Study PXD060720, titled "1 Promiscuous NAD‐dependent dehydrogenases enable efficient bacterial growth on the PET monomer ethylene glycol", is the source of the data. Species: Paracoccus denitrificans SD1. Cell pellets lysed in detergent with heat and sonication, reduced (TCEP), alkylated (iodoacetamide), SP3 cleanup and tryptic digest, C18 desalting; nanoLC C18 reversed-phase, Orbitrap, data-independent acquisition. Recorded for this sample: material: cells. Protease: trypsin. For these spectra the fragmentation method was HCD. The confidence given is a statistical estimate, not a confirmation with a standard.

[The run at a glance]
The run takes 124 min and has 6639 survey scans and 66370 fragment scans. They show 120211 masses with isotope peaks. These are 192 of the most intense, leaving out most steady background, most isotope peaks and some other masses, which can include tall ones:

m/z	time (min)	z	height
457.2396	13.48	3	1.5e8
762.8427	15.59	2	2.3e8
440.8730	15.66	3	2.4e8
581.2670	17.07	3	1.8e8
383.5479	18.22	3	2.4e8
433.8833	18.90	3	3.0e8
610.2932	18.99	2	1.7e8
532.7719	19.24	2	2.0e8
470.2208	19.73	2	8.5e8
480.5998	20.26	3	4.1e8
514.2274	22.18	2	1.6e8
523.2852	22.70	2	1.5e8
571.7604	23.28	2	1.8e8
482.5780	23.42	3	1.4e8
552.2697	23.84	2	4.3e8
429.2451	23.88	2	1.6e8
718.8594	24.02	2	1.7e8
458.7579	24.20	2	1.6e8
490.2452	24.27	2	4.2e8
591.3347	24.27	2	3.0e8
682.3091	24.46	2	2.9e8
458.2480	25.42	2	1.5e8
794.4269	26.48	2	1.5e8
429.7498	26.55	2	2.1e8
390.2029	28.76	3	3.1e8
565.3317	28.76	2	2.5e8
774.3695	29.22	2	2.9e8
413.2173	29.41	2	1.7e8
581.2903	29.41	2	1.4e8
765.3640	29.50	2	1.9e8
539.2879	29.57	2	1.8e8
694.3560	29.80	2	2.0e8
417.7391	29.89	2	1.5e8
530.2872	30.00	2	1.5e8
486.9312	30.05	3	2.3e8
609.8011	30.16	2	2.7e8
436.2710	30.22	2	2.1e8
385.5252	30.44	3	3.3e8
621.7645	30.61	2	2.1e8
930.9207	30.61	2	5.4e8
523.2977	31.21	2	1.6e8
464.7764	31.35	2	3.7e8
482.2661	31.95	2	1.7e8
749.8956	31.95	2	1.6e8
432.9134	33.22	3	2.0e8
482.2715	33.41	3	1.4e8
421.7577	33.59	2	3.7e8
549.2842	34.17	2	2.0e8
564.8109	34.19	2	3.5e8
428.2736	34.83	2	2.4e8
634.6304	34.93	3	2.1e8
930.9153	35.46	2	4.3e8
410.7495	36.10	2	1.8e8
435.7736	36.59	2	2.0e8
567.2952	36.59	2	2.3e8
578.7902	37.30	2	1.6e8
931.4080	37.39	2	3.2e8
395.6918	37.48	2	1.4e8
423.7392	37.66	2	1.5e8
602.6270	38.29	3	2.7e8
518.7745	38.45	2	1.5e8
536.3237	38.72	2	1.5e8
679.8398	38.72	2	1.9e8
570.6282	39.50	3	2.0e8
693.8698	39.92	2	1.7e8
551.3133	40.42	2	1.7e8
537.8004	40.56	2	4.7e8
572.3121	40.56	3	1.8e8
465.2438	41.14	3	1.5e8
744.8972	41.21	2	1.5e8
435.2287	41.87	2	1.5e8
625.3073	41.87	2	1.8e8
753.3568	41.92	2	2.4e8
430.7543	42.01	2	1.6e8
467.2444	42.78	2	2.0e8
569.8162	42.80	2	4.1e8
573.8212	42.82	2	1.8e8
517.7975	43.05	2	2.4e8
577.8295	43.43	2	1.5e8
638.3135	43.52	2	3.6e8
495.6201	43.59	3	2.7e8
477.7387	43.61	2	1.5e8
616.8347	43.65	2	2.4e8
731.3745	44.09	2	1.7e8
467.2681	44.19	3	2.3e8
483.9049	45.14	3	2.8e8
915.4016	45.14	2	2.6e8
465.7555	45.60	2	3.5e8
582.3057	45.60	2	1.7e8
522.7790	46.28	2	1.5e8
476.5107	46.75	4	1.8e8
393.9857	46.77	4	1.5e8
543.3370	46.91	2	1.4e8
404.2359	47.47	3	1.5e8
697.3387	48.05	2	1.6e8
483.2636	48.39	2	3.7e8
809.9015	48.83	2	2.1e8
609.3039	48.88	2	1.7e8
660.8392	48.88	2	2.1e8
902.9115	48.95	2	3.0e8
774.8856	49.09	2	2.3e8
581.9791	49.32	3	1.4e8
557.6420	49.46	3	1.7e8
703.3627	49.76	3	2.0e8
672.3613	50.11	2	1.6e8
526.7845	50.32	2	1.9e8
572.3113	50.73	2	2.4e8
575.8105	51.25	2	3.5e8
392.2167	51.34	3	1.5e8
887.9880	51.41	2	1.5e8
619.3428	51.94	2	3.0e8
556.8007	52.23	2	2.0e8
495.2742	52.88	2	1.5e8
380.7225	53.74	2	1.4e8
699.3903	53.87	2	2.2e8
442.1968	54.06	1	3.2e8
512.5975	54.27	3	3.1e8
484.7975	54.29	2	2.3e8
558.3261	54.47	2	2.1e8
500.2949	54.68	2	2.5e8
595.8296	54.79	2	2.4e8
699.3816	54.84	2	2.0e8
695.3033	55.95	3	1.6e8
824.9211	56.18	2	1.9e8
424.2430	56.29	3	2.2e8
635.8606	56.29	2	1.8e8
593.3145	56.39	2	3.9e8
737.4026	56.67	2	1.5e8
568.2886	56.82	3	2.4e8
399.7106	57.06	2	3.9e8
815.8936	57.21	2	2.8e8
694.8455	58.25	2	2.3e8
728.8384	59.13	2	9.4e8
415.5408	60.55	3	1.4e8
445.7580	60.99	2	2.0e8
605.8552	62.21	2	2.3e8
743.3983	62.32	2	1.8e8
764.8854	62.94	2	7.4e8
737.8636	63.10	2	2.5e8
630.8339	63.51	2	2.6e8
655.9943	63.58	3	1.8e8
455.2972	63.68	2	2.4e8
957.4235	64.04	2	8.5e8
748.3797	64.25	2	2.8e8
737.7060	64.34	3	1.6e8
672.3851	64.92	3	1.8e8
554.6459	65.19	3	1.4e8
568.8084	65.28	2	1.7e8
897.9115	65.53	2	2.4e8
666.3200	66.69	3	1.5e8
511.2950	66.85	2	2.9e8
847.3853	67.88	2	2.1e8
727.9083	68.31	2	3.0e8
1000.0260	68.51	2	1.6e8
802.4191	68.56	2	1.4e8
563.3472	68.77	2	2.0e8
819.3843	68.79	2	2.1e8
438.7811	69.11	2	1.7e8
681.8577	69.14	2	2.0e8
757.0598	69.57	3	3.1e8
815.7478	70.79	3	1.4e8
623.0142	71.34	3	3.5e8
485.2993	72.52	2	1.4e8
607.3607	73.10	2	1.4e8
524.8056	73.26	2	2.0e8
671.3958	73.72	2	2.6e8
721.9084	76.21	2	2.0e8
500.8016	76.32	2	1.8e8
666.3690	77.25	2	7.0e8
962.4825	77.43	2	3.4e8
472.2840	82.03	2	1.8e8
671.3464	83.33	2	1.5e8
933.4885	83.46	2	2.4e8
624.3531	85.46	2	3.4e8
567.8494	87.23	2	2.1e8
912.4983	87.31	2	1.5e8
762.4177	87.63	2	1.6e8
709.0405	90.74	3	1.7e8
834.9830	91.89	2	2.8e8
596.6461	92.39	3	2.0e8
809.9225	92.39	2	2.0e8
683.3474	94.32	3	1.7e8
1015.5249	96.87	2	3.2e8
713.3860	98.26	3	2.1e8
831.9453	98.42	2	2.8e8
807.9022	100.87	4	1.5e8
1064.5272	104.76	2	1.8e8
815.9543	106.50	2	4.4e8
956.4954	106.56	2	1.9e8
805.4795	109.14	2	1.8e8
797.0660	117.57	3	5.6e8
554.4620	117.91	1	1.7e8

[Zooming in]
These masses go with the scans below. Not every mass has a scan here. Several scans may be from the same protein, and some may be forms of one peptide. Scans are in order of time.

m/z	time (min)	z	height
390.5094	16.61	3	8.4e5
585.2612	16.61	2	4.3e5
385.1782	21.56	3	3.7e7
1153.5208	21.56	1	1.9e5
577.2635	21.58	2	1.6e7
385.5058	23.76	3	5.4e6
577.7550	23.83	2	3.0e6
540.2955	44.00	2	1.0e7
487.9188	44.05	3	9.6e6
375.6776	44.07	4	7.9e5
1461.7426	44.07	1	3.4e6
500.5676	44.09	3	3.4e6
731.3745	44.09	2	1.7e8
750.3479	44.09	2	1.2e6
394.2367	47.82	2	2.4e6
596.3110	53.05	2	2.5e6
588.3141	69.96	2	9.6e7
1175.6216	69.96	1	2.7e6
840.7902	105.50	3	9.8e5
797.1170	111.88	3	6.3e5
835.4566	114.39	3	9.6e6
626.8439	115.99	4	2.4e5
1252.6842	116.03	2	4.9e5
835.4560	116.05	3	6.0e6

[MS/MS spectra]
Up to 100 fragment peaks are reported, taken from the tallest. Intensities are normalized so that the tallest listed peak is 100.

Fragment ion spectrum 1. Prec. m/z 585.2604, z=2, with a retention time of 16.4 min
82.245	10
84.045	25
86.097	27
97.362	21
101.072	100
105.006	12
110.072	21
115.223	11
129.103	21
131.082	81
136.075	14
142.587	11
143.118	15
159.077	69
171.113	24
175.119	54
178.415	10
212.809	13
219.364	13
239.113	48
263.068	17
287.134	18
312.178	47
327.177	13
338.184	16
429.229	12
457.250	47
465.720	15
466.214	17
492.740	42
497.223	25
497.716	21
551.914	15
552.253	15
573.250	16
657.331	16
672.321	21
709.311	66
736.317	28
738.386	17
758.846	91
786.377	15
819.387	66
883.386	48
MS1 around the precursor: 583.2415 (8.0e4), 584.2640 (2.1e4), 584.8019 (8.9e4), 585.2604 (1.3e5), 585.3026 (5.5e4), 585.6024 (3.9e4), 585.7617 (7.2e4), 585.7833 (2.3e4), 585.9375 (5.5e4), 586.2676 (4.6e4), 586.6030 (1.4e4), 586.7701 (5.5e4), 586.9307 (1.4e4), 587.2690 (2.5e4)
Call: SAQFYM(ox)NHR
Chance of being right: 0.99
From: Small ribosomal subunit protein uS2 (rpsB, A1B8E9)
Annotation:
ion	m/z
immonium Q-NH3	84.045
immonium Q	101.072
immonium H	110.072
a_2	131.082
immonium Y	136.075
b_2	159.077
y_1	175.119
b_3	287.134
y_2	312.178
y_7-NH3^2+	497.716
y_4	573.250
y_5-CH4SO	672.321
y_5	736.317
y_6-CH4SO	819.387
y_6	883.386

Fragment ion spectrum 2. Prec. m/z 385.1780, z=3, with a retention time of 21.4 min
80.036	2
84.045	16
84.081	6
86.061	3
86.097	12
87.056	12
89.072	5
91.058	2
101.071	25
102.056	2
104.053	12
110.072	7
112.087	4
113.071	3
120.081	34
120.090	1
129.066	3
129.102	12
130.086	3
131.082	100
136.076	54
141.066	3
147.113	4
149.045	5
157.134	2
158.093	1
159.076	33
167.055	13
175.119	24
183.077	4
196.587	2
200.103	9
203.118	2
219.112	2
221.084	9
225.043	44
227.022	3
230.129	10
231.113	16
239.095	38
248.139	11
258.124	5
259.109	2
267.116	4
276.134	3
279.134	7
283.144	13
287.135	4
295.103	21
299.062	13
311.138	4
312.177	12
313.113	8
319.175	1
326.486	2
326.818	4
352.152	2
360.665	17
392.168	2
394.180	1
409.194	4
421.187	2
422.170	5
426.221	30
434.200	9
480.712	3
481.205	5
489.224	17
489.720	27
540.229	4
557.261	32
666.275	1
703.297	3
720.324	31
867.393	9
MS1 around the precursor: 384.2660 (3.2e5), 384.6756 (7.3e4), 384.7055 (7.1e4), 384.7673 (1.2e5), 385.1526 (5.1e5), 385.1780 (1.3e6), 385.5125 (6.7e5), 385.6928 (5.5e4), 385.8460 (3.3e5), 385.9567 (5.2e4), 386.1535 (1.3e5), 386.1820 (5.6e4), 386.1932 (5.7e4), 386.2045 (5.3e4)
Against scan 1, the neutral mass is about 15.99 Da lighter. Shared peaks include that scan's b_2, b_3, y_1 and y_2. Moved by the same mass: that scan's y_4 to 557.261, y_5 to 720.324, y_6 to 867.393.
Call: SAQFYMNHR
Chance of being right: 0.99
From: Small ribosomal subunit protein uS2 (rpsB, A1B8E9)
Annotation:
ion	m/z
immonium Q-NH3	84.045
immonium N	87.056
immonium Q	101.071
immonium M	104.053
immonium H	110.072
immonium R-NH3	112.087
immonium F	120.081
a_2	131.082
immonium Y	136.076
b_2-H2O	141.066
y_1-NH3	158.093
b_2	159.076
y_1	175.119
AQ internal	200.103
QF-CO internal	248.139
QF internal	276.134
y_4^2+	279.134
FY-CO internal	283.144
b_3	287.135
FY internal	311.138
y_2	312.177
y_5-NH3^2+	352.152
y_5^2+	360.665
y_3-NH3	409.194
y_3	426.221
b_4	434.200
b_8-H2O^2+	481.205
y_7-NH3^2+	489.720
y_4-NH3	540.229
y_4	557.261
y_5-NH3	703.297
y_5	720.324
y_6	867.393

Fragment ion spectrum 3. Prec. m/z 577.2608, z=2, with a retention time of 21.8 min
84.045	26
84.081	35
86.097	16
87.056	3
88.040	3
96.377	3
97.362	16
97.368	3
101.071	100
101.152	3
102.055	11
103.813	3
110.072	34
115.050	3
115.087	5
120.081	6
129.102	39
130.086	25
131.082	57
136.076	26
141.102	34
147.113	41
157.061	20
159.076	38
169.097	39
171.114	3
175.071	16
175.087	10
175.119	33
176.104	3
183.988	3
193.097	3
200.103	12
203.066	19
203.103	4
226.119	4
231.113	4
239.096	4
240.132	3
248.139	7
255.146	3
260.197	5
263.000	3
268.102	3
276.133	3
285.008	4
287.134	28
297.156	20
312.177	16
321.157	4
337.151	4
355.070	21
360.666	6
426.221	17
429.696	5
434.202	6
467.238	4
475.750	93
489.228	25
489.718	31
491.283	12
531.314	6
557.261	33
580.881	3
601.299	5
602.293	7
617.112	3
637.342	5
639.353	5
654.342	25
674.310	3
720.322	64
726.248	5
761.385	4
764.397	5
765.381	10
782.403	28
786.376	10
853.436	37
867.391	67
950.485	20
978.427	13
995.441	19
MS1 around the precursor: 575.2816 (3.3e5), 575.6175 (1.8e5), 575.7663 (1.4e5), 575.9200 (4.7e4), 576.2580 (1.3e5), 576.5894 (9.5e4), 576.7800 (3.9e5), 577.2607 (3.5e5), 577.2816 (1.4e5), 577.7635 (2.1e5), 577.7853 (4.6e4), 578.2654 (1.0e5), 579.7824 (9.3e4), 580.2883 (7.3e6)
Same neutral mass as scan 2, at another charge and at about the same time. Shared peaks include that scan's b_4, y_1, y_2, y_3, y_4, y_5, y_5^2+ and y_6.
Call: SAQFYMNHR
Chance of being right: 0.90
From: Small ribosomal subunit protein uS2 (rpsB, A1B8E9)
Annotation:
ion	m/z
immonium Q-NH3	84.045
immonium N	87.056
immonium Q	101.071
immonium H	110.072
immonium F	120.081
a_2	131.082
immonium Y	136.076
b_2	159.076
y_1	175.119
b_3	287.134
y_2	312.177
y_5^2+	360.666
y_3	426.221
b_4	434.202
y_7-NH3^2+	489.718
y_4	557.261
y_5	720.322
y_6	867.391
y_7-NH3	978.427
y_7	995.441

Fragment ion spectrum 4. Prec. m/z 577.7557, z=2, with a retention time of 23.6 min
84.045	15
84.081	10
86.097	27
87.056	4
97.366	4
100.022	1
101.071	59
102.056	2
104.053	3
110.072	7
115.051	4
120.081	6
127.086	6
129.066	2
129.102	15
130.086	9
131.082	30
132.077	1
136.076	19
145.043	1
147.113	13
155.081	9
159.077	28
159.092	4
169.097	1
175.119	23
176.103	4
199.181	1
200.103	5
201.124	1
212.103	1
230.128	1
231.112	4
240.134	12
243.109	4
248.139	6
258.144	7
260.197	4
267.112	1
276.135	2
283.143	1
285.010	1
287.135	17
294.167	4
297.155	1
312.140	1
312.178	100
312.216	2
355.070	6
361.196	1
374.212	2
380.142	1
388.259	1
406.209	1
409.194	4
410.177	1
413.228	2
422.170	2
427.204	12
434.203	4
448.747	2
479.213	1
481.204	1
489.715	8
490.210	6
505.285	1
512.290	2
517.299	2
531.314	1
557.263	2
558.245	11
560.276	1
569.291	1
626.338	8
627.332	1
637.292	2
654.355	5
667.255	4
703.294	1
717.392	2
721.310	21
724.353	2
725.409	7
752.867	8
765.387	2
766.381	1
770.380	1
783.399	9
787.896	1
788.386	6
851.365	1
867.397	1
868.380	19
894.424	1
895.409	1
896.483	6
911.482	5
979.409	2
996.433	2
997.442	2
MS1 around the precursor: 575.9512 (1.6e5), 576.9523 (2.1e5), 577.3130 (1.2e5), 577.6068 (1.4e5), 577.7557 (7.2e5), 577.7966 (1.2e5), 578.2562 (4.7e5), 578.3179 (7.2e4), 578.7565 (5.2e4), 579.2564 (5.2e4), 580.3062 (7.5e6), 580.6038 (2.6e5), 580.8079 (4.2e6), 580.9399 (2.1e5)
Compared with scan 2, the neutral mass is about 0.98 Da heavier. The peaks in common include scan 2's b_2, b_3, b_4, y_1 and y_2. Shifted by that mass: scan 2's y_3 to 427.204, y_4 to 558.245, y_5 to 721.310, y_6 to 868.380.
Call: SAQFYMN(deam)HR
Chance of being right: 0.99
From: Small ribosomal subunit protein uS2 (rpsB, A1B8E9)
Annotation:
ion	m/z
immonium Q-NH3	84.045
immonium Q	101.071
immonium M	104.053
immonium H	110.072
immonium F	120.081
a_2	131.082
immonium Y	136.076
b_2	159.077
y_1	175.119
AQ internal	200.103
QF-CO internal	248.139
QF internal	276.135
b_3	287.135
y_2-H2O	294.167
y_2	312.178
a_4	406.209
y_3-H2O	409.194
y_3-NH3	410.177
y_3	427.204
b_4	434.203
y_7-NH3^2+	490.210
y_4	558.245
y_5	721.310
y_6	868.380
y_7-NH3	979.409
y_7	996.433
y_7 iso1	997.442

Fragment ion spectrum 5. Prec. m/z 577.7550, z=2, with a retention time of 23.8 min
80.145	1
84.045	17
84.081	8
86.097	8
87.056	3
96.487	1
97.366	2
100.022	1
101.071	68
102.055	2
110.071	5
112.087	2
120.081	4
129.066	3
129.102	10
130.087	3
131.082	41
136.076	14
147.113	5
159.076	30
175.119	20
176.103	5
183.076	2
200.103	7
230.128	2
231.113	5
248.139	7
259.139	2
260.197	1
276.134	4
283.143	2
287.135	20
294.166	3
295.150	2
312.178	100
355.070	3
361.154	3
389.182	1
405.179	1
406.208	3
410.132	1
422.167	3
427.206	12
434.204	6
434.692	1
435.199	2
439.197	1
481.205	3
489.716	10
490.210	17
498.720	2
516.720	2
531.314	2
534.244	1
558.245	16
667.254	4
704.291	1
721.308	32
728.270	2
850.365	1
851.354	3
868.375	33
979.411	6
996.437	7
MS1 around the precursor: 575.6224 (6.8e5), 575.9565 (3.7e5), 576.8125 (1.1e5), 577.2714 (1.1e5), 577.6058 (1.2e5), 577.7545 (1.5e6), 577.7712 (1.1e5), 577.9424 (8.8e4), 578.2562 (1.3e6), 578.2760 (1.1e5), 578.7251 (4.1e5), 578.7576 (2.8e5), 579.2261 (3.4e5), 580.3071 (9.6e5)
The same precursor as scan 4 and at about the same time. Shared peaks include scan 4's b_4, y_1, y_2, y_3, y_4, y_5, y_6 and y_7.
Call: SAQFYMN(deam)HR
Chance of being right: 0.99
From: Small ribosomal subunit protein uS2 (rpsB, A1B8E9)
Annotation:
ion	m/z
immonium Q-NH3	84.045
immonium Q	101.071
immonium H	110.071
immonium R-NH3	112.087
immonium F	120.081
a_2	131.082
immonium Y	136.076
b_2	159.076
y_1	175.119
AQ internal	200.103
QF-CO internal	248.139
a_3	259.139
QF internal	276.134
b_3	287.135
y_2-H2O	294.166
y_2-NH3	295.150
y_2	312.178
y_5^2+	361.154
a_4	406.208
y_3	427.206
b_4	434.204
y_6^2+	434.692
QFY internal	439.197
y_7-NH3^2+	490.210
y_7^2+	498.720
y_8^2+	534.244
y_4	558.245
y_5	721.308
y_6-NH3	851.354
y_6	868.375
y_7-NH3	979.411
y_7	996.437

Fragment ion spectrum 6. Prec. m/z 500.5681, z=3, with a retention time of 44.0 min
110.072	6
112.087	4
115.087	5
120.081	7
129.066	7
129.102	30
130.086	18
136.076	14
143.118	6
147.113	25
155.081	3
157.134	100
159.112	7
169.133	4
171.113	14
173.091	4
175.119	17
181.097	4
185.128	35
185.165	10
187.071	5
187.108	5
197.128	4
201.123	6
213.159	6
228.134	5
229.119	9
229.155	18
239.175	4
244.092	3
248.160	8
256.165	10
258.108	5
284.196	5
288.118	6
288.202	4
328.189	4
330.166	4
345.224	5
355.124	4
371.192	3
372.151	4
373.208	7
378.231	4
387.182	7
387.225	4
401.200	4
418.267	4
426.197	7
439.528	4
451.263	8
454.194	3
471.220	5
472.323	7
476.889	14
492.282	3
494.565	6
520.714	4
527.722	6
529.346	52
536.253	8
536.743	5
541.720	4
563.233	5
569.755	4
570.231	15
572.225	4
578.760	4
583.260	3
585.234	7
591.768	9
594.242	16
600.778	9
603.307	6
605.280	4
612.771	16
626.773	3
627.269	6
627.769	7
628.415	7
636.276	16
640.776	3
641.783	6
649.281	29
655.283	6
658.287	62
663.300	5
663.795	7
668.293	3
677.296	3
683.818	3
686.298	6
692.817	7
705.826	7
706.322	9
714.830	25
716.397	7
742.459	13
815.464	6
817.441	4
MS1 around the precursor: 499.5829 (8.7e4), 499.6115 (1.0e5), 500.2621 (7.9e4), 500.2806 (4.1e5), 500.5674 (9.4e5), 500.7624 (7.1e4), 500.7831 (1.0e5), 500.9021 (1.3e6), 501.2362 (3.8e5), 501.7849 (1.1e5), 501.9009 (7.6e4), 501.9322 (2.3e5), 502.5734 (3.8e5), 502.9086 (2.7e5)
Call: ALDETLGSGAEGLTK plus a calcium ion in place of two protons (+37.947 Da), site not determined
Chance of being right: 0.90
From: Small ribosomal subunit protein uS2 (rpsB, A1B8E9)
Annotation:
ion	m/z
y_1-H2O	129.102
y_1-NH3	130.086
y_1	147.113
a_2	157.134
b_2	185.128
y_4-NH3^2+	201.123
y_2	248.160
ETLG internal	401.200
y_4	418.267
y_14^3+	476.889
parent-H2O^3+	494.565
y_11^2+	536.253
y_12-H2O^2+	591.768
y_12^2+	600.778
y_13-H2O^2+	649.281
y_13^2+	658.287
y_14-H2O^2+	705.826
y_14-NH3^2+	706.322
y_14^2+	714.830

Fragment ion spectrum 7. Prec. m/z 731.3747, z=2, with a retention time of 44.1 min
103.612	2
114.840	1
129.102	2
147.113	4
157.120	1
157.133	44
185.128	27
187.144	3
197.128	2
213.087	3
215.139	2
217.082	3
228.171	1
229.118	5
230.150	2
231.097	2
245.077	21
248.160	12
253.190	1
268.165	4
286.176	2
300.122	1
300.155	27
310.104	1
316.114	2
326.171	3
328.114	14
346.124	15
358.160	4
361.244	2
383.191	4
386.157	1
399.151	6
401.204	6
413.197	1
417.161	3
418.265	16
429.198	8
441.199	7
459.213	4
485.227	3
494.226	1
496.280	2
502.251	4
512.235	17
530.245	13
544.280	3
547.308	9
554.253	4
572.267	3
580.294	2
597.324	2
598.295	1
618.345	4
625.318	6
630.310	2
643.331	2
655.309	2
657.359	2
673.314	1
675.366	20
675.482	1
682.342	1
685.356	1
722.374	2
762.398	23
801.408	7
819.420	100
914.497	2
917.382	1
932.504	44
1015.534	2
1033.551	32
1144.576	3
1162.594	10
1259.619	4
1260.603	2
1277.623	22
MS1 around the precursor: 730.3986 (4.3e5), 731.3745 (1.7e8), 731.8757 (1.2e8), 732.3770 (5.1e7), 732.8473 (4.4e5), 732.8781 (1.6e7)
Compared with scan 6, this peptide measures about 37.95 Da lighter. Shared peaks include that scan's b_2, y_1, y_2 and y_4.
Call: ALDETLGSGAEGLTK
Chance of being right: 0.99
From: Small ribosomal subunit protein uS2 (rpsB, A1B8E9)
Annotation:
ion	m/z
y_1-H2O	129.102
y_1	147.113
a_2	157.133
b_2	185.128
TL-CO internal	187.144
TL-H2O internal	197.128
ET-H2O internal	213.087
TL internal	215.139
DE-CO internal	217.082
LD internal	229.118
y_2-H2O	230.150
ET internal	231.097
DE internal	245.077
y_2	248.160
b_3	300.155
DET-H2O internal	328.114
DET internal	346.124
LDE internal	358.160
y_3	361.244
y_9-H2O^2+	401.204
y_4	418.265
b_4	429.198
a_5	502.251
b_5-H2O	512.235
b_5	530.245
y_5	547.308
y_6	618.345
b_6-H2O	625.318
y_13-H2O^2+	630.310
b_6	643.331
y_7-H2O	657.359
y_7	675.366
b_7-H2O	682.342
parent-H2O^2+	722.374
y_8	762.398
y_9-H2O	801.408
y_9	819.420
y_10-H2O	914.497
y_10	932.504
y_11-H2O	1015.534
y_11	1033.551
y_12-H2O	1144.576
y_12	1162.594
y_13-H2O	1259.619
y_13-NH3	1260.603
y_13	1277.623

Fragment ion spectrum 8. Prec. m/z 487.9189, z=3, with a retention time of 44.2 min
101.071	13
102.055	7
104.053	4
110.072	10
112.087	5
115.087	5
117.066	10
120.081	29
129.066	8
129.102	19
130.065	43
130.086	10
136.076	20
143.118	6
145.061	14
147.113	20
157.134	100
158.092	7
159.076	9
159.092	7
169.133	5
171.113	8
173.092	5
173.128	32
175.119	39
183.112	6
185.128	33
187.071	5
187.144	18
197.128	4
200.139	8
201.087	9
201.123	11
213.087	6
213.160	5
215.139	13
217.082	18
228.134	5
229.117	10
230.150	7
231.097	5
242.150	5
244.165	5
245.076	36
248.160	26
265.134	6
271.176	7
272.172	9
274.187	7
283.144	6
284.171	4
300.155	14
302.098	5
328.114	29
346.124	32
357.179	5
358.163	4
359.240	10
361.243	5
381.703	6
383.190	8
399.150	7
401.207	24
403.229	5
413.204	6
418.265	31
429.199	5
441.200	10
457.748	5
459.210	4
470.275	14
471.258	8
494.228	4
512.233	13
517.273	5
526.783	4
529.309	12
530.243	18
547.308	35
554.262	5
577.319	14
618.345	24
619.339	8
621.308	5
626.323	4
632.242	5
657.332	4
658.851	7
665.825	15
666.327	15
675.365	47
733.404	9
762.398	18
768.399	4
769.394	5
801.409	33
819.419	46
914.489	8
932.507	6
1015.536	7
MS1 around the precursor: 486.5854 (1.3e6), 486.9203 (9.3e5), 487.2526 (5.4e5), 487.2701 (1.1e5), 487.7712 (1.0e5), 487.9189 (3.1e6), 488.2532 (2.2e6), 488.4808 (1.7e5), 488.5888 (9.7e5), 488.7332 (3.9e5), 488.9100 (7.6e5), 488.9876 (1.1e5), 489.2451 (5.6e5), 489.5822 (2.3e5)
The same neutral mass as scan 7, at another charge and at about the same time. Recurring here: scan 7's y_3, y_4, y_5, y_6, y_7, y_8, y_9 and y_10.
Call: ALDETLGSGAEGLTK
Chance of being right: 0.99
From: Small ribosomal subunit protein uS2 (rpsB, A1B8E9)
Annotation:
ion	m/z
GA-CO internal	101.071
immonium E	102.055
GS-CO internal	117.066
GA internal	129.066
y_1-H2O	129.102
y_1-NH3	130.086
LG-CO internal	143.118
GS internal	145.061
y_1	147.113
a_2	157.134
EG-CO internal	159.076
LG internal	171.113
AE-CO internal	173.092
b_2	185.128
EG internal	187.071
TL-CO internal	187.144
TL-H2O internal	197.128
AE internal	201.087
y_4-NH3^2+	201.123
ET-H2O internal	213.087
TL internal	215.139
DE-CO internal	217.082
LD internal	229.117
y_2-H2O	230.150
ET internal	231.097
DE internal	245.076
y_2	248.160
b_3	300.155
DET-H2O internal	328.114
DET internal	346.124
LDE internal	358.163
y_3	361.243
y_8^2+	381.703
y_9-H2O^2+	401.207
y_4	418.265
b_4	429.199
y_10-H2O^2+	457.748
LDET internal	459.210
b_5-H2O	512.233
b_5	530.243
y_5	547.308
y_6	618.345
y_7	675.365
y_8	762.398
y_9-H2O	801.409
y_9	819.419
y_10-H2O	914.489
y_10	932.507
y_11-H2O	1015.536

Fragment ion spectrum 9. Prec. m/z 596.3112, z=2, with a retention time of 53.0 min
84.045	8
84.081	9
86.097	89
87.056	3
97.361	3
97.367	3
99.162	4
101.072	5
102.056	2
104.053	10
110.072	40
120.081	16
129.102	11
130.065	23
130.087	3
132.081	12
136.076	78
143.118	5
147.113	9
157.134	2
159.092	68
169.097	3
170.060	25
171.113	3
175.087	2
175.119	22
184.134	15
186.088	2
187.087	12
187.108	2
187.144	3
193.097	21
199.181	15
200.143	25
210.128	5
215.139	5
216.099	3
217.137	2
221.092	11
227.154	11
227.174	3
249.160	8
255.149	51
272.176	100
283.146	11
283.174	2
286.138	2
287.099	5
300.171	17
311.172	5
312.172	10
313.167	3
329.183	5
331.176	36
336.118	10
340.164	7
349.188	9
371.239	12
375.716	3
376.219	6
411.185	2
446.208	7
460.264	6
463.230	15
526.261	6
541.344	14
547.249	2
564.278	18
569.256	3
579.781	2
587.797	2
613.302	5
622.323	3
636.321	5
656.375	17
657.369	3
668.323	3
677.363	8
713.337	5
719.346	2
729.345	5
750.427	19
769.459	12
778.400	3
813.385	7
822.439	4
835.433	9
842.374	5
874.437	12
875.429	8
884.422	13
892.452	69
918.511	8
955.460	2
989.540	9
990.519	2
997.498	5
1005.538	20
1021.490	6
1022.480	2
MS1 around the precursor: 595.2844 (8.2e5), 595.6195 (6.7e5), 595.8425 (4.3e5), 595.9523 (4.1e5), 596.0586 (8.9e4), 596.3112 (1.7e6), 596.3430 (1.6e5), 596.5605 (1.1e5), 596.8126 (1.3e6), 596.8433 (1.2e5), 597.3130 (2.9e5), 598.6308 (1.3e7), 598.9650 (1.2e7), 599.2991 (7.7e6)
Call: WLGGTLTNW(ox)K
Chance of being right: 0.90
From: Small ribosomal subunit protein uS2 (rpsB, A1B8E9)
Annotation:
ion	m/z
immonium K-NH3	84.081
immonium L/I	86.097
immonium N	87.056
y_1-H2O	129.102
y_1-NH3	130.087
y_1	147.113
immonium W	159.092
GGT internal	216.099
a_2	272.176
b_2	300.171
LTN-H2O internal	311.172
LTN internal	329.183
y_2-H2O	331.176
y_2	349.188
y_3-NH3	446.208
y_3	463.230
y_4-NH3	547.249
y_4	564.278
parent-NH3^2+	587.797
y_5	677.363
y_7	835.433
y_8-H2O	874.437
y_8-NH3	875.429
y_8	892.452
y_9	1005.538

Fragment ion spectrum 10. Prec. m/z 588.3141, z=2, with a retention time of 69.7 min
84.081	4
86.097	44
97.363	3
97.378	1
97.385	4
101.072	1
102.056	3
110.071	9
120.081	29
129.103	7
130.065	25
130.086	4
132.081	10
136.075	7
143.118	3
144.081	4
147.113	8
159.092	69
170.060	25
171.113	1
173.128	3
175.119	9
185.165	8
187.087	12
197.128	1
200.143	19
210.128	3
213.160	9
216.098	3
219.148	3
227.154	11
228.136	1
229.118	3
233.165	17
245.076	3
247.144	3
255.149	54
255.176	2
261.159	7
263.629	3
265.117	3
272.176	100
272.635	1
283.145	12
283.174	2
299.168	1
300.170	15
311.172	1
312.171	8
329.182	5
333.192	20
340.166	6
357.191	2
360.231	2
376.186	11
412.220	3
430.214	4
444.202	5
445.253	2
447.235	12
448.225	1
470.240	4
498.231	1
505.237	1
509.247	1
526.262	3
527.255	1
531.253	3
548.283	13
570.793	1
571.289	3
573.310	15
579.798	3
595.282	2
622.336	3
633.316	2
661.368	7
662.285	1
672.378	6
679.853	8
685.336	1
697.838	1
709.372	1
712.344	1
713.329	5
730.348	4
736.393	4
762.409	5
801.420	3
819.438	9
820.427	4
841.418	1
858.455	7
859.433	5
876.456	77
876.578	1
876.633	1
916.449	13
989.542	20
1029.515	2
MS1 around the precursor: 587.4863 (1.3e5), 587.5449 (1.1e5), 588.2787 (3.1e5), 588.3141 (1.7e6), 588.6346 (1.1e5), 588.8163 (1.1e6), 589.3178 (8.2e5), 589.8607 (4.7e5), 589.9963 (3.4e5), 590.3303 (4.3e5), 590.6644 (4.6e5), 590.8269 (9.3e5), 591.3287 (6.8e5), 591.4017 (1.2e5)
Relative to scan 9, the neutral mass is about 15.99 Da lighter. The peaks in common include that scan's b_2 and y_1. Moved by the same mass: that scan's y_2 to 333.192, y_3 to 447.235, y_4 to 548.283, y_5 to 661.368, y_7 to 819.438.
Call: WLGGTLTNWK
Chance of being right: 0.99
From: Small ribosomal subunit protein uS2 (rpsB, A1B8E9)
Annotation:
ion	m/z
immonium K-NH3	84.081
immonium L/I	86.097
y_1-H2O	129.103
y_1-NH3	130.086
LG-CO internal	143.118
y_1	147.113
immonium W	159.092
LG internal	171.113
TN internal	216.098
LGG internal	228.136
a_2	272.176
b_2	300.170
LTN-H2O internal	311.172
LTN internal	329.182
y_2	333.192
b_3	357.191
y_3	447.235
y_4-NH3	531.253
y_4	548.283
parent-NH3^2+	579.798
y_5	661.368
y_6	762.409
y_7-H2O	801.420
y_7	819.438
y_8-NH3	859.433
y_8	876.456
y_9	989.542
b_9	1029.515

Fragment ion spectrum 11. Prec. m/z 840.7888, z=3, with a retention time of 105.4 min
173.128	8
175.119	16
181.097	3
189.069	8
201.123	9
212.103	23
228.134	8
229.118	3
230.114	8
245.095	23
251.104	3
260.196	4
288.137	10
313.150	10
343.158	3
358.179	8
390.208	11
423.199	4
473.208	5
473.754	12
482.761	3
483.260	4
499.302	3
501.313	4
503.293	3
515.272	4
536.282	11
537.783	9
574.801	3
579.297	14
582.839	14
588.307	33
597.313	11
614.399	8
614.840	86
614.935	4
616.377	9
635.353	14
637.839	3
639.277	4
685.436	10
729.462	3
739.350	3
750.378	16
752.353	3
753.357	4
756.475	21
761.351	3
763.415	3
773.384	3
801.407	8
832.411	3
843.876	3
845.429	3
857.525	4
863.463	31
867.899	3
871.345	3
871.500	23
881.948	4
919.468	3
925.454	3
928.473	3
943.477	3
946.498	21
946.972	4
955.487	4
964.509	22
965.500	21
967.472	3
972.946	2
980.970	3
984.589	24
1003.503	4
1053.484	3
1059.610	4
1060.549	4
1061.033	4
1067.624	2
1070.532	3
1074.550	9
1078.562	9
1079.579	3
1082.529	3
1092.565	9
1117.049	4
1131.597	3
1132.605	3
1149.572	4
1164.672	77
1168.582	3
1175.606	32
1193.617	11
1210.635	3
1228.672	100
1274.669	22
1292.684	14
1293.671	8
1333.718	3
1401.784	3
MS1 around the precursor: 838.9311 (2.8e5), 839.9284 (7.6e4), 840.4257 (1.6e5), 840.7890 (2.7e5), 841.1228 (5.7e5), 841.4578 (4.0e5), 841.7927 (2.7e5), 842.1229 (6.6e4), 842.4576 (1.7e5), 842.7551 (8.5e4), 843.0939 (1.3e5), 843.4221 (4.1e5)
Call: N(deam)GIHIVDLTQTVPM(ox)LDAALQVVR
Chance of being right: 0.95
From: Small ribosomal subunit protein uS2 (rpsB, A1B8E9)
Annotation:
ion	m/z
TV-CO internal	173.128
y_1	175.119
TV internal	201.123
b_4^2+	212.103
QV internal	228.134
DL internal	229.118
TQ internal	230.114
PM(ox) internal	245.095
PM(ox)L internal	358.179
b_4	423.199
PM(ox)LD internal	473.208
b_9-H2O^2+	473.754
b_9^2+	482.761
y_4	501.313
b_5	536.282
b_10-H2O^2+	537.783
y_11-CH4SO^2+	582.839
b_11-H2O^2+	588.307
b_11^2+	597.313
y_5	614.399
y_11^2+	614.840
b_6	635.353
b_12-H2O^2+	637.839
y_6	685.436
b_7	750.378
y_7	756.475
b_8	863.463
y_8	871.500
b_9-H2O	946.498
b_9	964.509
y_9	984.589
y_10-CH4SO	1067.624
b_20^2+	1074.550
b_10	1092.565
y_11-CH4SO	1164.672
b_11-H2O	1175.606
b_11	1193.617
y_11	1228.672
b_12-H2O	1274.669
b_12	1292.684

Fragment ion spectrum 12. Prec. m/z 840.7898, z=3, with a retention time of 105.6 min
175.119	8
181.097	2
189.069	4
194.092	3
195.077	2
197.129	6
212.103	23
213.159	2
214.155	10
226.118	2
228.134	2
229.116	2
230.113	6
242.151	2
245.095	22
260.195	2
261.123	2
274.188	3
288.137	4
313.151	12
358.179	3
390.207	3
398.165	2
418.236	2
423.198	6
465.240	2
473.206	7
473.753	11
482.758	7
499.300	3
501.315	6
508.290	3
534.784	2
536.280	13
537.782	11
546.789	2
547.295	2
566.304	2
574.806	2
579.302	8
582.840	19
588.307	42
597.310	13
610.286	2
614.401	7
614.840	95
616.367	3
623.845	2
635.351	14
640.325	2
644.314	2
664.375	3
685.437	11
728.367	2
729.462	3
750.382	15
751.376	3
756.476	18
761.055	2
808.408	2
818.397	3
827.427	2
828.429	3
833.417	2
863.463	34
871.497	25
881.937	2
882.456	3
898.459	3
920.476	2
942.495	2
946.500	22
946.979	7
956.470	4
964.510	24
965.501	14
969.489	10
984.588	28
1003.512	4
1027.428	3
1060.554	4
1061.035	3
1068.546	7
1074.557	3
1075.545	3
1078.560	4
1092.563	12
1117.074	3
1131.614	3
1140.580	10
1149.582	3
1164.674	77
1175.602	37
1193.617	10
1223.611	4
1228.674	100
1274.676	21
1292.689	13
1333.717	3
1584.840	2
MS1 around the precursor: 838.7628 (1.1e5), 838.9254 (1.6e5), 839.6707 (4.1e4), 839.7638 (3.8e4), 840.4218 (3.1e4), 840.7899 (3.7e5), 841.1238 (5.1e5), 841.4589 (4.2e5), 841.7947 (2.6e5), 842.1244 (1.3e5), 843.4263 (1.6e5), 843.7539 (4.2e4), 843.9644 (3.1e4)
Same precursor as scan 11 and at about the same time. Recurring here: that scan's y_4, y_5, y_6, y_7, y_8, y_9, y_11 and y_11^2+.
Call: N(deam)GIHIVDLTQTVPM(ox)LDAALQVVR
Chance of being right: 0.95
From: Small ribosomal subunit protein uS2 (rpsB, A1B8E9)
Annotation:
ion	m/z
y_1	175.119
VP internal	197.129
b_4^2+	212.103
IV internal	213.159
LQ-CO internal	214.155
QV internal	228.134
TQ internal	230.113
LQ internal	242.151
PM(ox) internal	245.095
y_2	274.188
PM(ox)L internal	358.179
b_4	423.198
PM(ox)LD internal	473.206
b_9-H2O^2+	473.753
b_9^2+	482.758
y_4	501.315
a_5	508.290
b_5	536.280
b_10-H2O^2+	537.782
b_10^2+	546.789
b_10^2+ iso1	547.295
y_11-CH4SO^2+	582.840
b_11-H2O^2+	588.307
b_11^2+	597.310
y_5	614.401
y_11^2+	614.840
b_6	635.351
y_12^2+	664.375
y_6	685.437
b_7	750.382
y_7	756.476
b_8	863.463
y_8	871.497
b_9-H2O	946.500
b_9	964.510
y_9	984.588
b_20^2+	1074.557
b_10-NH3	1075.545
b_10	1092.563
y_10	1131.614
y_11-CH4SO	1164.674
b_11-H2O	1175.602
b_11	1193.617
y_11	1228.674
b_12-H2O	1274.676
b_12	1292.689

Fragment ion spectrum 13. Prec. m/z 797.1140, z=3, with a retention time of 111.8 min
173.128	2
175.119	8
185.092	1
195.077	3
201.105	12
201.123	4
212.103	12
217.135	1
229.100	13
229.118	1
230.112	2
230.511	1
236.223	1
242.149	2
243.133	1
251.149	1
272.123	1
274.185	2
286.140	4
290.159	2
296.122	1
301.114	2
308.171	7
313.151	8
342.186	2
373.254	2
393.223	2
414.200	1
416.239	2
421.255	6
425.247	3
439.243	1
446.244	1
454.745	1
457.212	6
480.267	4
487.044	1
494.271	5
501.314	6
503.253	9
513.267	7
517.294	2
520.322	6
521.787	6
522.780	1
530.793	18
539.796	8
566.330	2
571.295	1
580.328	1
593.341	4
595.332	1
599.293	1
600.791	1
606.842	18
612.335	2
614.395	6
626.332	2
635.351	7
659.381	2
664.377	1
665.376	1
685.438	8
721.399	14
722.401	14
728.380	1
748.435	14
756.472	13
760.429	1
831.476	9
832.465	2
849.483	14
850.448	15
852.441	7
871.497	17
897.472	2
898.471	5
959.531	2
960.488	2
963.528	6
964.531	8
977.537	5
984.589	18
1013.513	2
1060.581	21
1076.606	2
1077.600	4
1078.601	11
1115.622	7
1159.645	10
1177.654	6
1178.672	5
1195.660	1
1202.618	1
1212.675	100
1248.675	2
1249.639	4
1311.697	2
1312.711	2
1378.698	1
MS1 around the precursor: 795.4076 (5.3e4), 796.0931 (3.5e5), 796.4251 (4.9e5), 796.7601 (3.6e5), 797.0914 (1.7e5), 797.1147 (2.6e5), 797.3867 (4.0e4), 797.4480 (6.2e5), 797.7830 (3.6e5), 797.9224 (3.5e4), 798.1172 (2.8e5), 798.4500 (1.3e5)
Compared with scan 11, this peptide measures about 131.02 Da lighter. Recurring here: scan 11's y_1, y_4, y_5, y_6, y_7, y_8 and y_9.
Call: GIHIVDLTQTVPMLDAALQVVR
Chance of being right: 0.99
From: Small ribosomal subunit protein uS2 (rpsB, A1B8E9)
Annotation:
ion	m/z
TV-CO internal	173.128
y_1	175.119
PM-CO internal	201.105
TV internal	201.123
TQ-H2O internal	212.103
PM internal	229.100
DL internal	229.118
TQ internal	230.112
LQ internal	242.149
IH internal	251.149
y_2	274.185
b_3-H2O	290.159
b_3	308.171
PML internal	342.186
y_3	373.254
b_8-H2O^2+	416.239
b_4	421.255
b_8^2+	425.247
PMLD internal	457.212
b_9-H2O^2+	480.267
y_4	501.314
b_5	520.322
b_10-H2O^2+	530.793
b_10^2+	539.796
b_11-H2O^2+	580.328
y_11^2+	606.842
y_5	614.395
b_6	635.351
y_6	685.438
b_7	748.435
y_7	756.472
b_8-H2O	831.476
b_8	849.483
y_8	871.497
b_9-H2O	959.531
b_9	977.537
y_9	984.589
b_10-H2O	1060.581
y_10	1115.622
b_11-H2O	1159.645
b_11	1177.654
y_11-NH3	1195.660
y_11	1212.675

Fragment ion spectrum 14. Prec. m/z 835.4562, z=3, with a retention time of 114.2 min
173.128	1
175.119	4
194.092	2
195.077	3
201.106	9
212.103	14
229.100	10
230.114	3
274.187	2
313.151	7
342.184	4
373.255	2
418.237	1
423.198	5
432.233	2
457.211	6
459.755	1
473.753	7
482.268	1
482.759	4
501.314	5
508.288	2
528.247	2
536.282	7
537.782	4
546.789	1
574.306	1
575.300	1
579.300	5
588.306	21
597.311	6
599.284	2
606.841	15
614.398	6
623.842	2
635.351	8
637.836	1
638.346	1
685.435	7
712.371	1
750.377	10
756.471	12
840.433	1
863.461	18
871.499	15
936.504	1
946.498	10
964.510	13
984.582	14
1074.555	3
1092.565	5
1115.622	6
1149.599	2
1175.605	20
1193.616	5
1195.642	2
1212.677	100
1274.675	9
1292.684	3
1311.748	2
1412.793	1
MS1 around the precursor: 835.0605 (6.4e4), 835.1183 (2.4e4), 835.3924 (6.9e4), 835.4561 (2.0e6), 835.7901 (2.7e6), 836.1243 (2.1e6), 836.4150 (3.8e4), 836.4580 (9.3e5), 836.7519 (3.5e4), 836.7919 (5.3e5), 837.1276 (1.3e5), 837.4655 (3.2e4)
Relative to scan 11, this peptide measures about 16.00 Da lighter. Recurring here: scan 11's b_12, y_1, y_4, y_5, y_6, y_7, y_8 and y_9. Shifted by that mass, divided by the ion's charge: that scan's y_11 to 1212.677, y_11^2+ to 606.841.
Call: N(deam)GIHIVDLTQTVPMLDAALQVVR
Chance of being right: 0.99
From: Small ribosomal subunit protein uS2 (rpsB, A1B8E9)
Annotation:
ion	m/z
y_1	175.119
PM-CO internal	201.106
b_4^2+	212.103
PM internal	229.100
TQ internal	230.114
y_2	274.187
PML internal	342.184
y_3	373.255
b_4	423.198
b_8^2+	432.233
PMLD internal	457.211
b_9-H2O^2+	473.753
b_9^2+	482.759
y_4	501.314
a_5	508.288
PMLDA internal	528.247
b_5	536.282
b_10-H2O^2+	537.782
b_10^2+	546.789
b_11-H2O^2+	588.306
b_11^2+	597.311
PMLDAA internal	599.284
y_11^2+	606.841
y_5	614.398
b_6	635.351
b_12-H2O^2+	637.836
y_6	685.435
b_7	750.377
y_7	756.471
b_8	863.461
y_8	871.499
b_9-H2O	946.498
b_9	964.510
y_9	984.582
b_10-H2O	1074.555
b_10	1092.565
y_10	1115.622
b_11-H2O	1175.605
b_11	1193.616
y_11-NH3	1195.642
y_11	1212.677
b_12-H2O	1274.675
b_12	1292.684
y_12	1311.748
y_13	1412.793

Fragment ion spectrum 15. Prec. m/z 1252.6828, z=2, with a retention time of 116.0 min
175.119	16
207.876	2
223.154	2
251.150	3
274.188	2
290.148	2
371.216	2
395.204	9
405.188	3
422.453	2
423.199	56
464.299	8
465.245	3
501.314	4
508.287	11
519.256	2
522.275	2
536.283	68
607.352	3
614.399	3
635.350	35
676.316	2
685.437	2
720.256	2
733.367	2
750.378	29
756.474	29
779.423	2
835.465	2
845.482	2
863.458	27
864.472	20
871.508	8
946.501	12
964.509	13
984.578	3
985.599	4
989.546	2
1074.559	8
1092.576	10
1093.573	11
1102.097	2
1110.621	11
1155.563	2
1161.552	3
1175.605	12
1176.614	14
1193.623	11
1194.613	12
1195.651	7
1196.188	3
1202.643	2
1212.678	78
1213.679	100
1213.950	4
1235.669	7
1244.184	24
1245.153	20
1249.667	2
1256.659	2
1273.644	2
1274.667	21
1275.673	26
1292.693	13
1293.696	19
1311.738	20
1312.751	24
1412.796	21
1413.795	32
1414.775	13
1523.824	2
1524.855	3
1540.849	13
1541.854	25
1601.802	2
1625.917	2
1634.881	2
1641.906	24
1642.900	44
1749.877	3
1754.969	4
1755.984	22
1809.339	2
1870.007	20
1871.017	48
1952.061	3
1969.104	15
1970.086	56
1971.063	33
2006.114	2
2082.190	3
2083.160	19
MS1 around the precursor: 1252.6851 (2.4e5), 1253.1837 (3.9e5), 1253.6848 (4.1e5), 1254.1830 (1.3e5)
The same neutral mass as scan 14, in a different charge state, but 2 min later. Shared peaks include that scan's y_5, y_6, y_7, y_8, y_9, y_11, y_12 and y_13.
Call: N(deam)GIHIVDLTQTVPMLDAALQVVR
Chance of being right: 0.98
From: Small ribosomal subunit protein uS2 (rpsB, A1B8E9)
Annotation:
ion	m/z
y_1	175.119
IH-CO internal	223.154
IH internal	251.150
y_2	274.188
a_4	395.204
b_4-H2O	405.188
b_4	423.199
HIVD internal	465.245
y_4	501.314
a_5	508.287
b_5-NH3	519.256
b_5	536.283
a_6	607.352
y_5	614.399
b_6	635.350
y_6	685.437
b_7	750.378
y_7	756.474
a_8	835.465
b_8	863.458
y_8	871.508
b_9-H2O	946.501
b_9	964.509
y_9	984.578
b_10-H2O	1074.559
b_10	1092.576
b_10 iso1	1093.573
b_11-H2O	1175.605
b_11-H2O iso1	1176.614
b_11	1193.623
y_11-NH3	1195.651
y_11	1212.678
y_11 iso1	1213.679
parent-NH3^2+	1244.184
b_12-H2O	1274.667
b_12-NH3	1275.673
b_12	1292.693
b_12 iso1	1293.696
y_12	1311.738
y_12 iso1	1312.751
y_13	1412.796
y_13 iso1	1413.795
y_14-NH3	1523.824
y_14	1540.849
y_15	1641.906
y_15 iso1	1642.900
y_16	1754.969
y_17	1870.007
y_18-NH3	1952.061
y_18	1969.104

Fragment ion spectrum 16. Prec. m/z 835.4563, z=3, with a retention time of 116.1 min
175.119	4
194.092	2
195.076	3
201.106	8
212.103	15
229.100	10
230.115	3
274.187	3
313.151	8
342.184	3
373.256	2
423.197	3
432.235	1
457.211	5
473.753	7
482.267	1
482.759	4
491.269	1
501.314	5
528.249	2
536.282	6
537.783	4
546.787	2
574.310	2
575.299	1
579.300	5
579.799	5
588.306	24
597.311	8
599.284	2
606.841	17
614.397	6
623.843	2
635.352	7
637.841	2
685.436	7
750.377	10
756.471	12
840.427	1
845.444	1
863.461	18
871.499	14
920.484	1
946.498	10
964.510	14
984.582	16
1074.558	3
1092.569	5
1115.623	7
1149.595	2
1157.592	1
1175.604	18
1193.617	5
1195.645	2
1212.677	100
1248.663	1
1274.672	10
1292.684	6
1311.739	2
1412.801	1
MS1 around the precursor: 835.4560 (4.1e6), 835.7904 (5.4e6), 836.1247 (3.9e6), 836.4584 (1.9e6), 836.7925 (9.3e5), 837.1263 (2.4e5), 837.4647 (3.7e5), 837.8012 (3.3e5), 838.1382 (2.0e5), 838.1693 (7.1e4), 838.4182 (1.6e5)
The same precursor as scan 14, but 2 min later. Recurring here: scan 14's y_7, y_8, y_9, y_10, y_11, y_11^2+, y_12 and y_13.
Call: N(deam)GIHIVDLTQTVPMLDAALQVVR
Chance of being right: 0.99
From: Small ribosomal subunit protein uS2 (rpsB, A1B8E9)
Annotation:
ion	m/z
y_1	175.119
PM-CO internal	201.106
b_4^2+	212.103
PM internal	229.100
TQ internal	230.115
y_2	274.187
PML internal	342.184
y_3	373.256
b_4	423.197
b_8^2+	432.235
PMLD internal	457.211
b_9-H2O^2+	473.753
b_9^2+	482.759
y_4	501.314
PMLDA internal	528.249
b_5	536.282
b_10-H2O^2+	537.783
b_10^2+	546.787
b_11-H2O^2+	588.306
b_11^2+	597.311
PMLDAA internal	599.284
y_11^2+	606.841
y_5	614.397
b_6	635.352
b_12-H2O^2+	637.841
y_6	685.436
b_7	750.377
y_7	756.471
b_8-H2O	845.444
b_8	863.461
y_8	871.499
b_9-H2O	946.498
b_9	964.510
y_9	984.582
b_10-H2O	1074.558
b_10	1092.569
y_10	1115.623
b_11-H2O	1175.604
b_11	1193.617
y_11-NH3	1195.645
y_11	1212.677
b_12-H2O	1274.672
b_12	1292.684
y_12	1311.739
y_13	1412.801

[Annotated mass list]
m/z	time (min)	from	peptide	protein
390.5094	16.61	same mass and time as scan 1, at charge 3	SAQFYM(ox)NHR	rpsB
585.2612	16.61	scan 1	SAQFYM(ox)NHR	rpsB
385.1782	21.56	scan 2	SAQFYMNHR	rpsB
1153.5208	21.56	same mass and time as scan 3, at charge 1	SAQFYMNHR	rpsB
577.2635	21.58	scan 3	SAQFYMNHR	rpsB
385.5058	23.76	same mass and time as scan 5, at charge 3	SAQFYMN(deam)HR	rpsB
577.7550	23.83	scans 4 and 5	SAQFYMN(deam)HR	rpsB
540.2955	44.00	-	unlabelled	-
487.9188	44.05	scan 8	ALDETLGSGAEGLTK	rpsB
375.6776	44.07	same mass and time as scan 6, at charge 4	ALDETLGSGAEGLTK with a calcium ion in place of two protons (+37.947 Da); the site is not settled	rpsB
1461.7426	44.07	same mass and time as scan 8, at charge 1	ALDETLGSGAEGLTK	rpsB
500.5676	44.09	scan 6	ALDETLGSGAEGLTK with a calcium ion in place of two protons (+37.947 Da) (unlocalised)	rpsB
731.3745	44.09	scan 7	ALDETLGSGAEGLTK	rpsB
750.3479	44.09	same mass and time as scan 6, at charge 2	ALDETLGSGAEGLTK plus a calcium ion in place of two protons (+37.947 Da), site not determined	rpsB
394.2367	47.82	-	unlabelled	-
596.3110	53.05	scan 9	WLGGTLTNW(ox)K	rpsB
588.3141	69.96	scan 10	WLGGTLTNWK	rpsB
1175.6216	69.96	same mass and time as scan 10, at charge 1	WLGGTLTNWK	rpsB
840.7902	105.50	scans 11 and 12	N(deam)GIHIVDLTQTVPM(ox)LDAALQVVR	rpsB
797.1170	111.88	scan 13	GIHIVDLTQTVPMLDAALQVVR	rpsB
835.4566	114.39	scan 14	N(deam)GIHIVDLTQTVPMLDAALQVVR	rpsB
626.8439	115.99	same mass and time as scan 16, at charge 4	N(deam)GIHIVDLTQTVPMLDAALQVVR	rpsB
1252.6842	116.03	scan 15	N(deam)GIHIVDLTQTVPMLDAALQVVR	rpsB
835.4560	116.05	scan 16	N(deam)GIHIVDLTQTVPMLDAALQVVR	rpsB

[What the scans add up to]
- Scans 1, 2, 3, 4, 5, 6, 7, 8, 9, 10, 11, 12, 13, 14, 15 and 16: 5 peptides of Small ribosomal subunit protein uS2 (rpsB, A1B8E9). These scans cover residues 40-62, 91-109 and 120-134 of its 261 residues.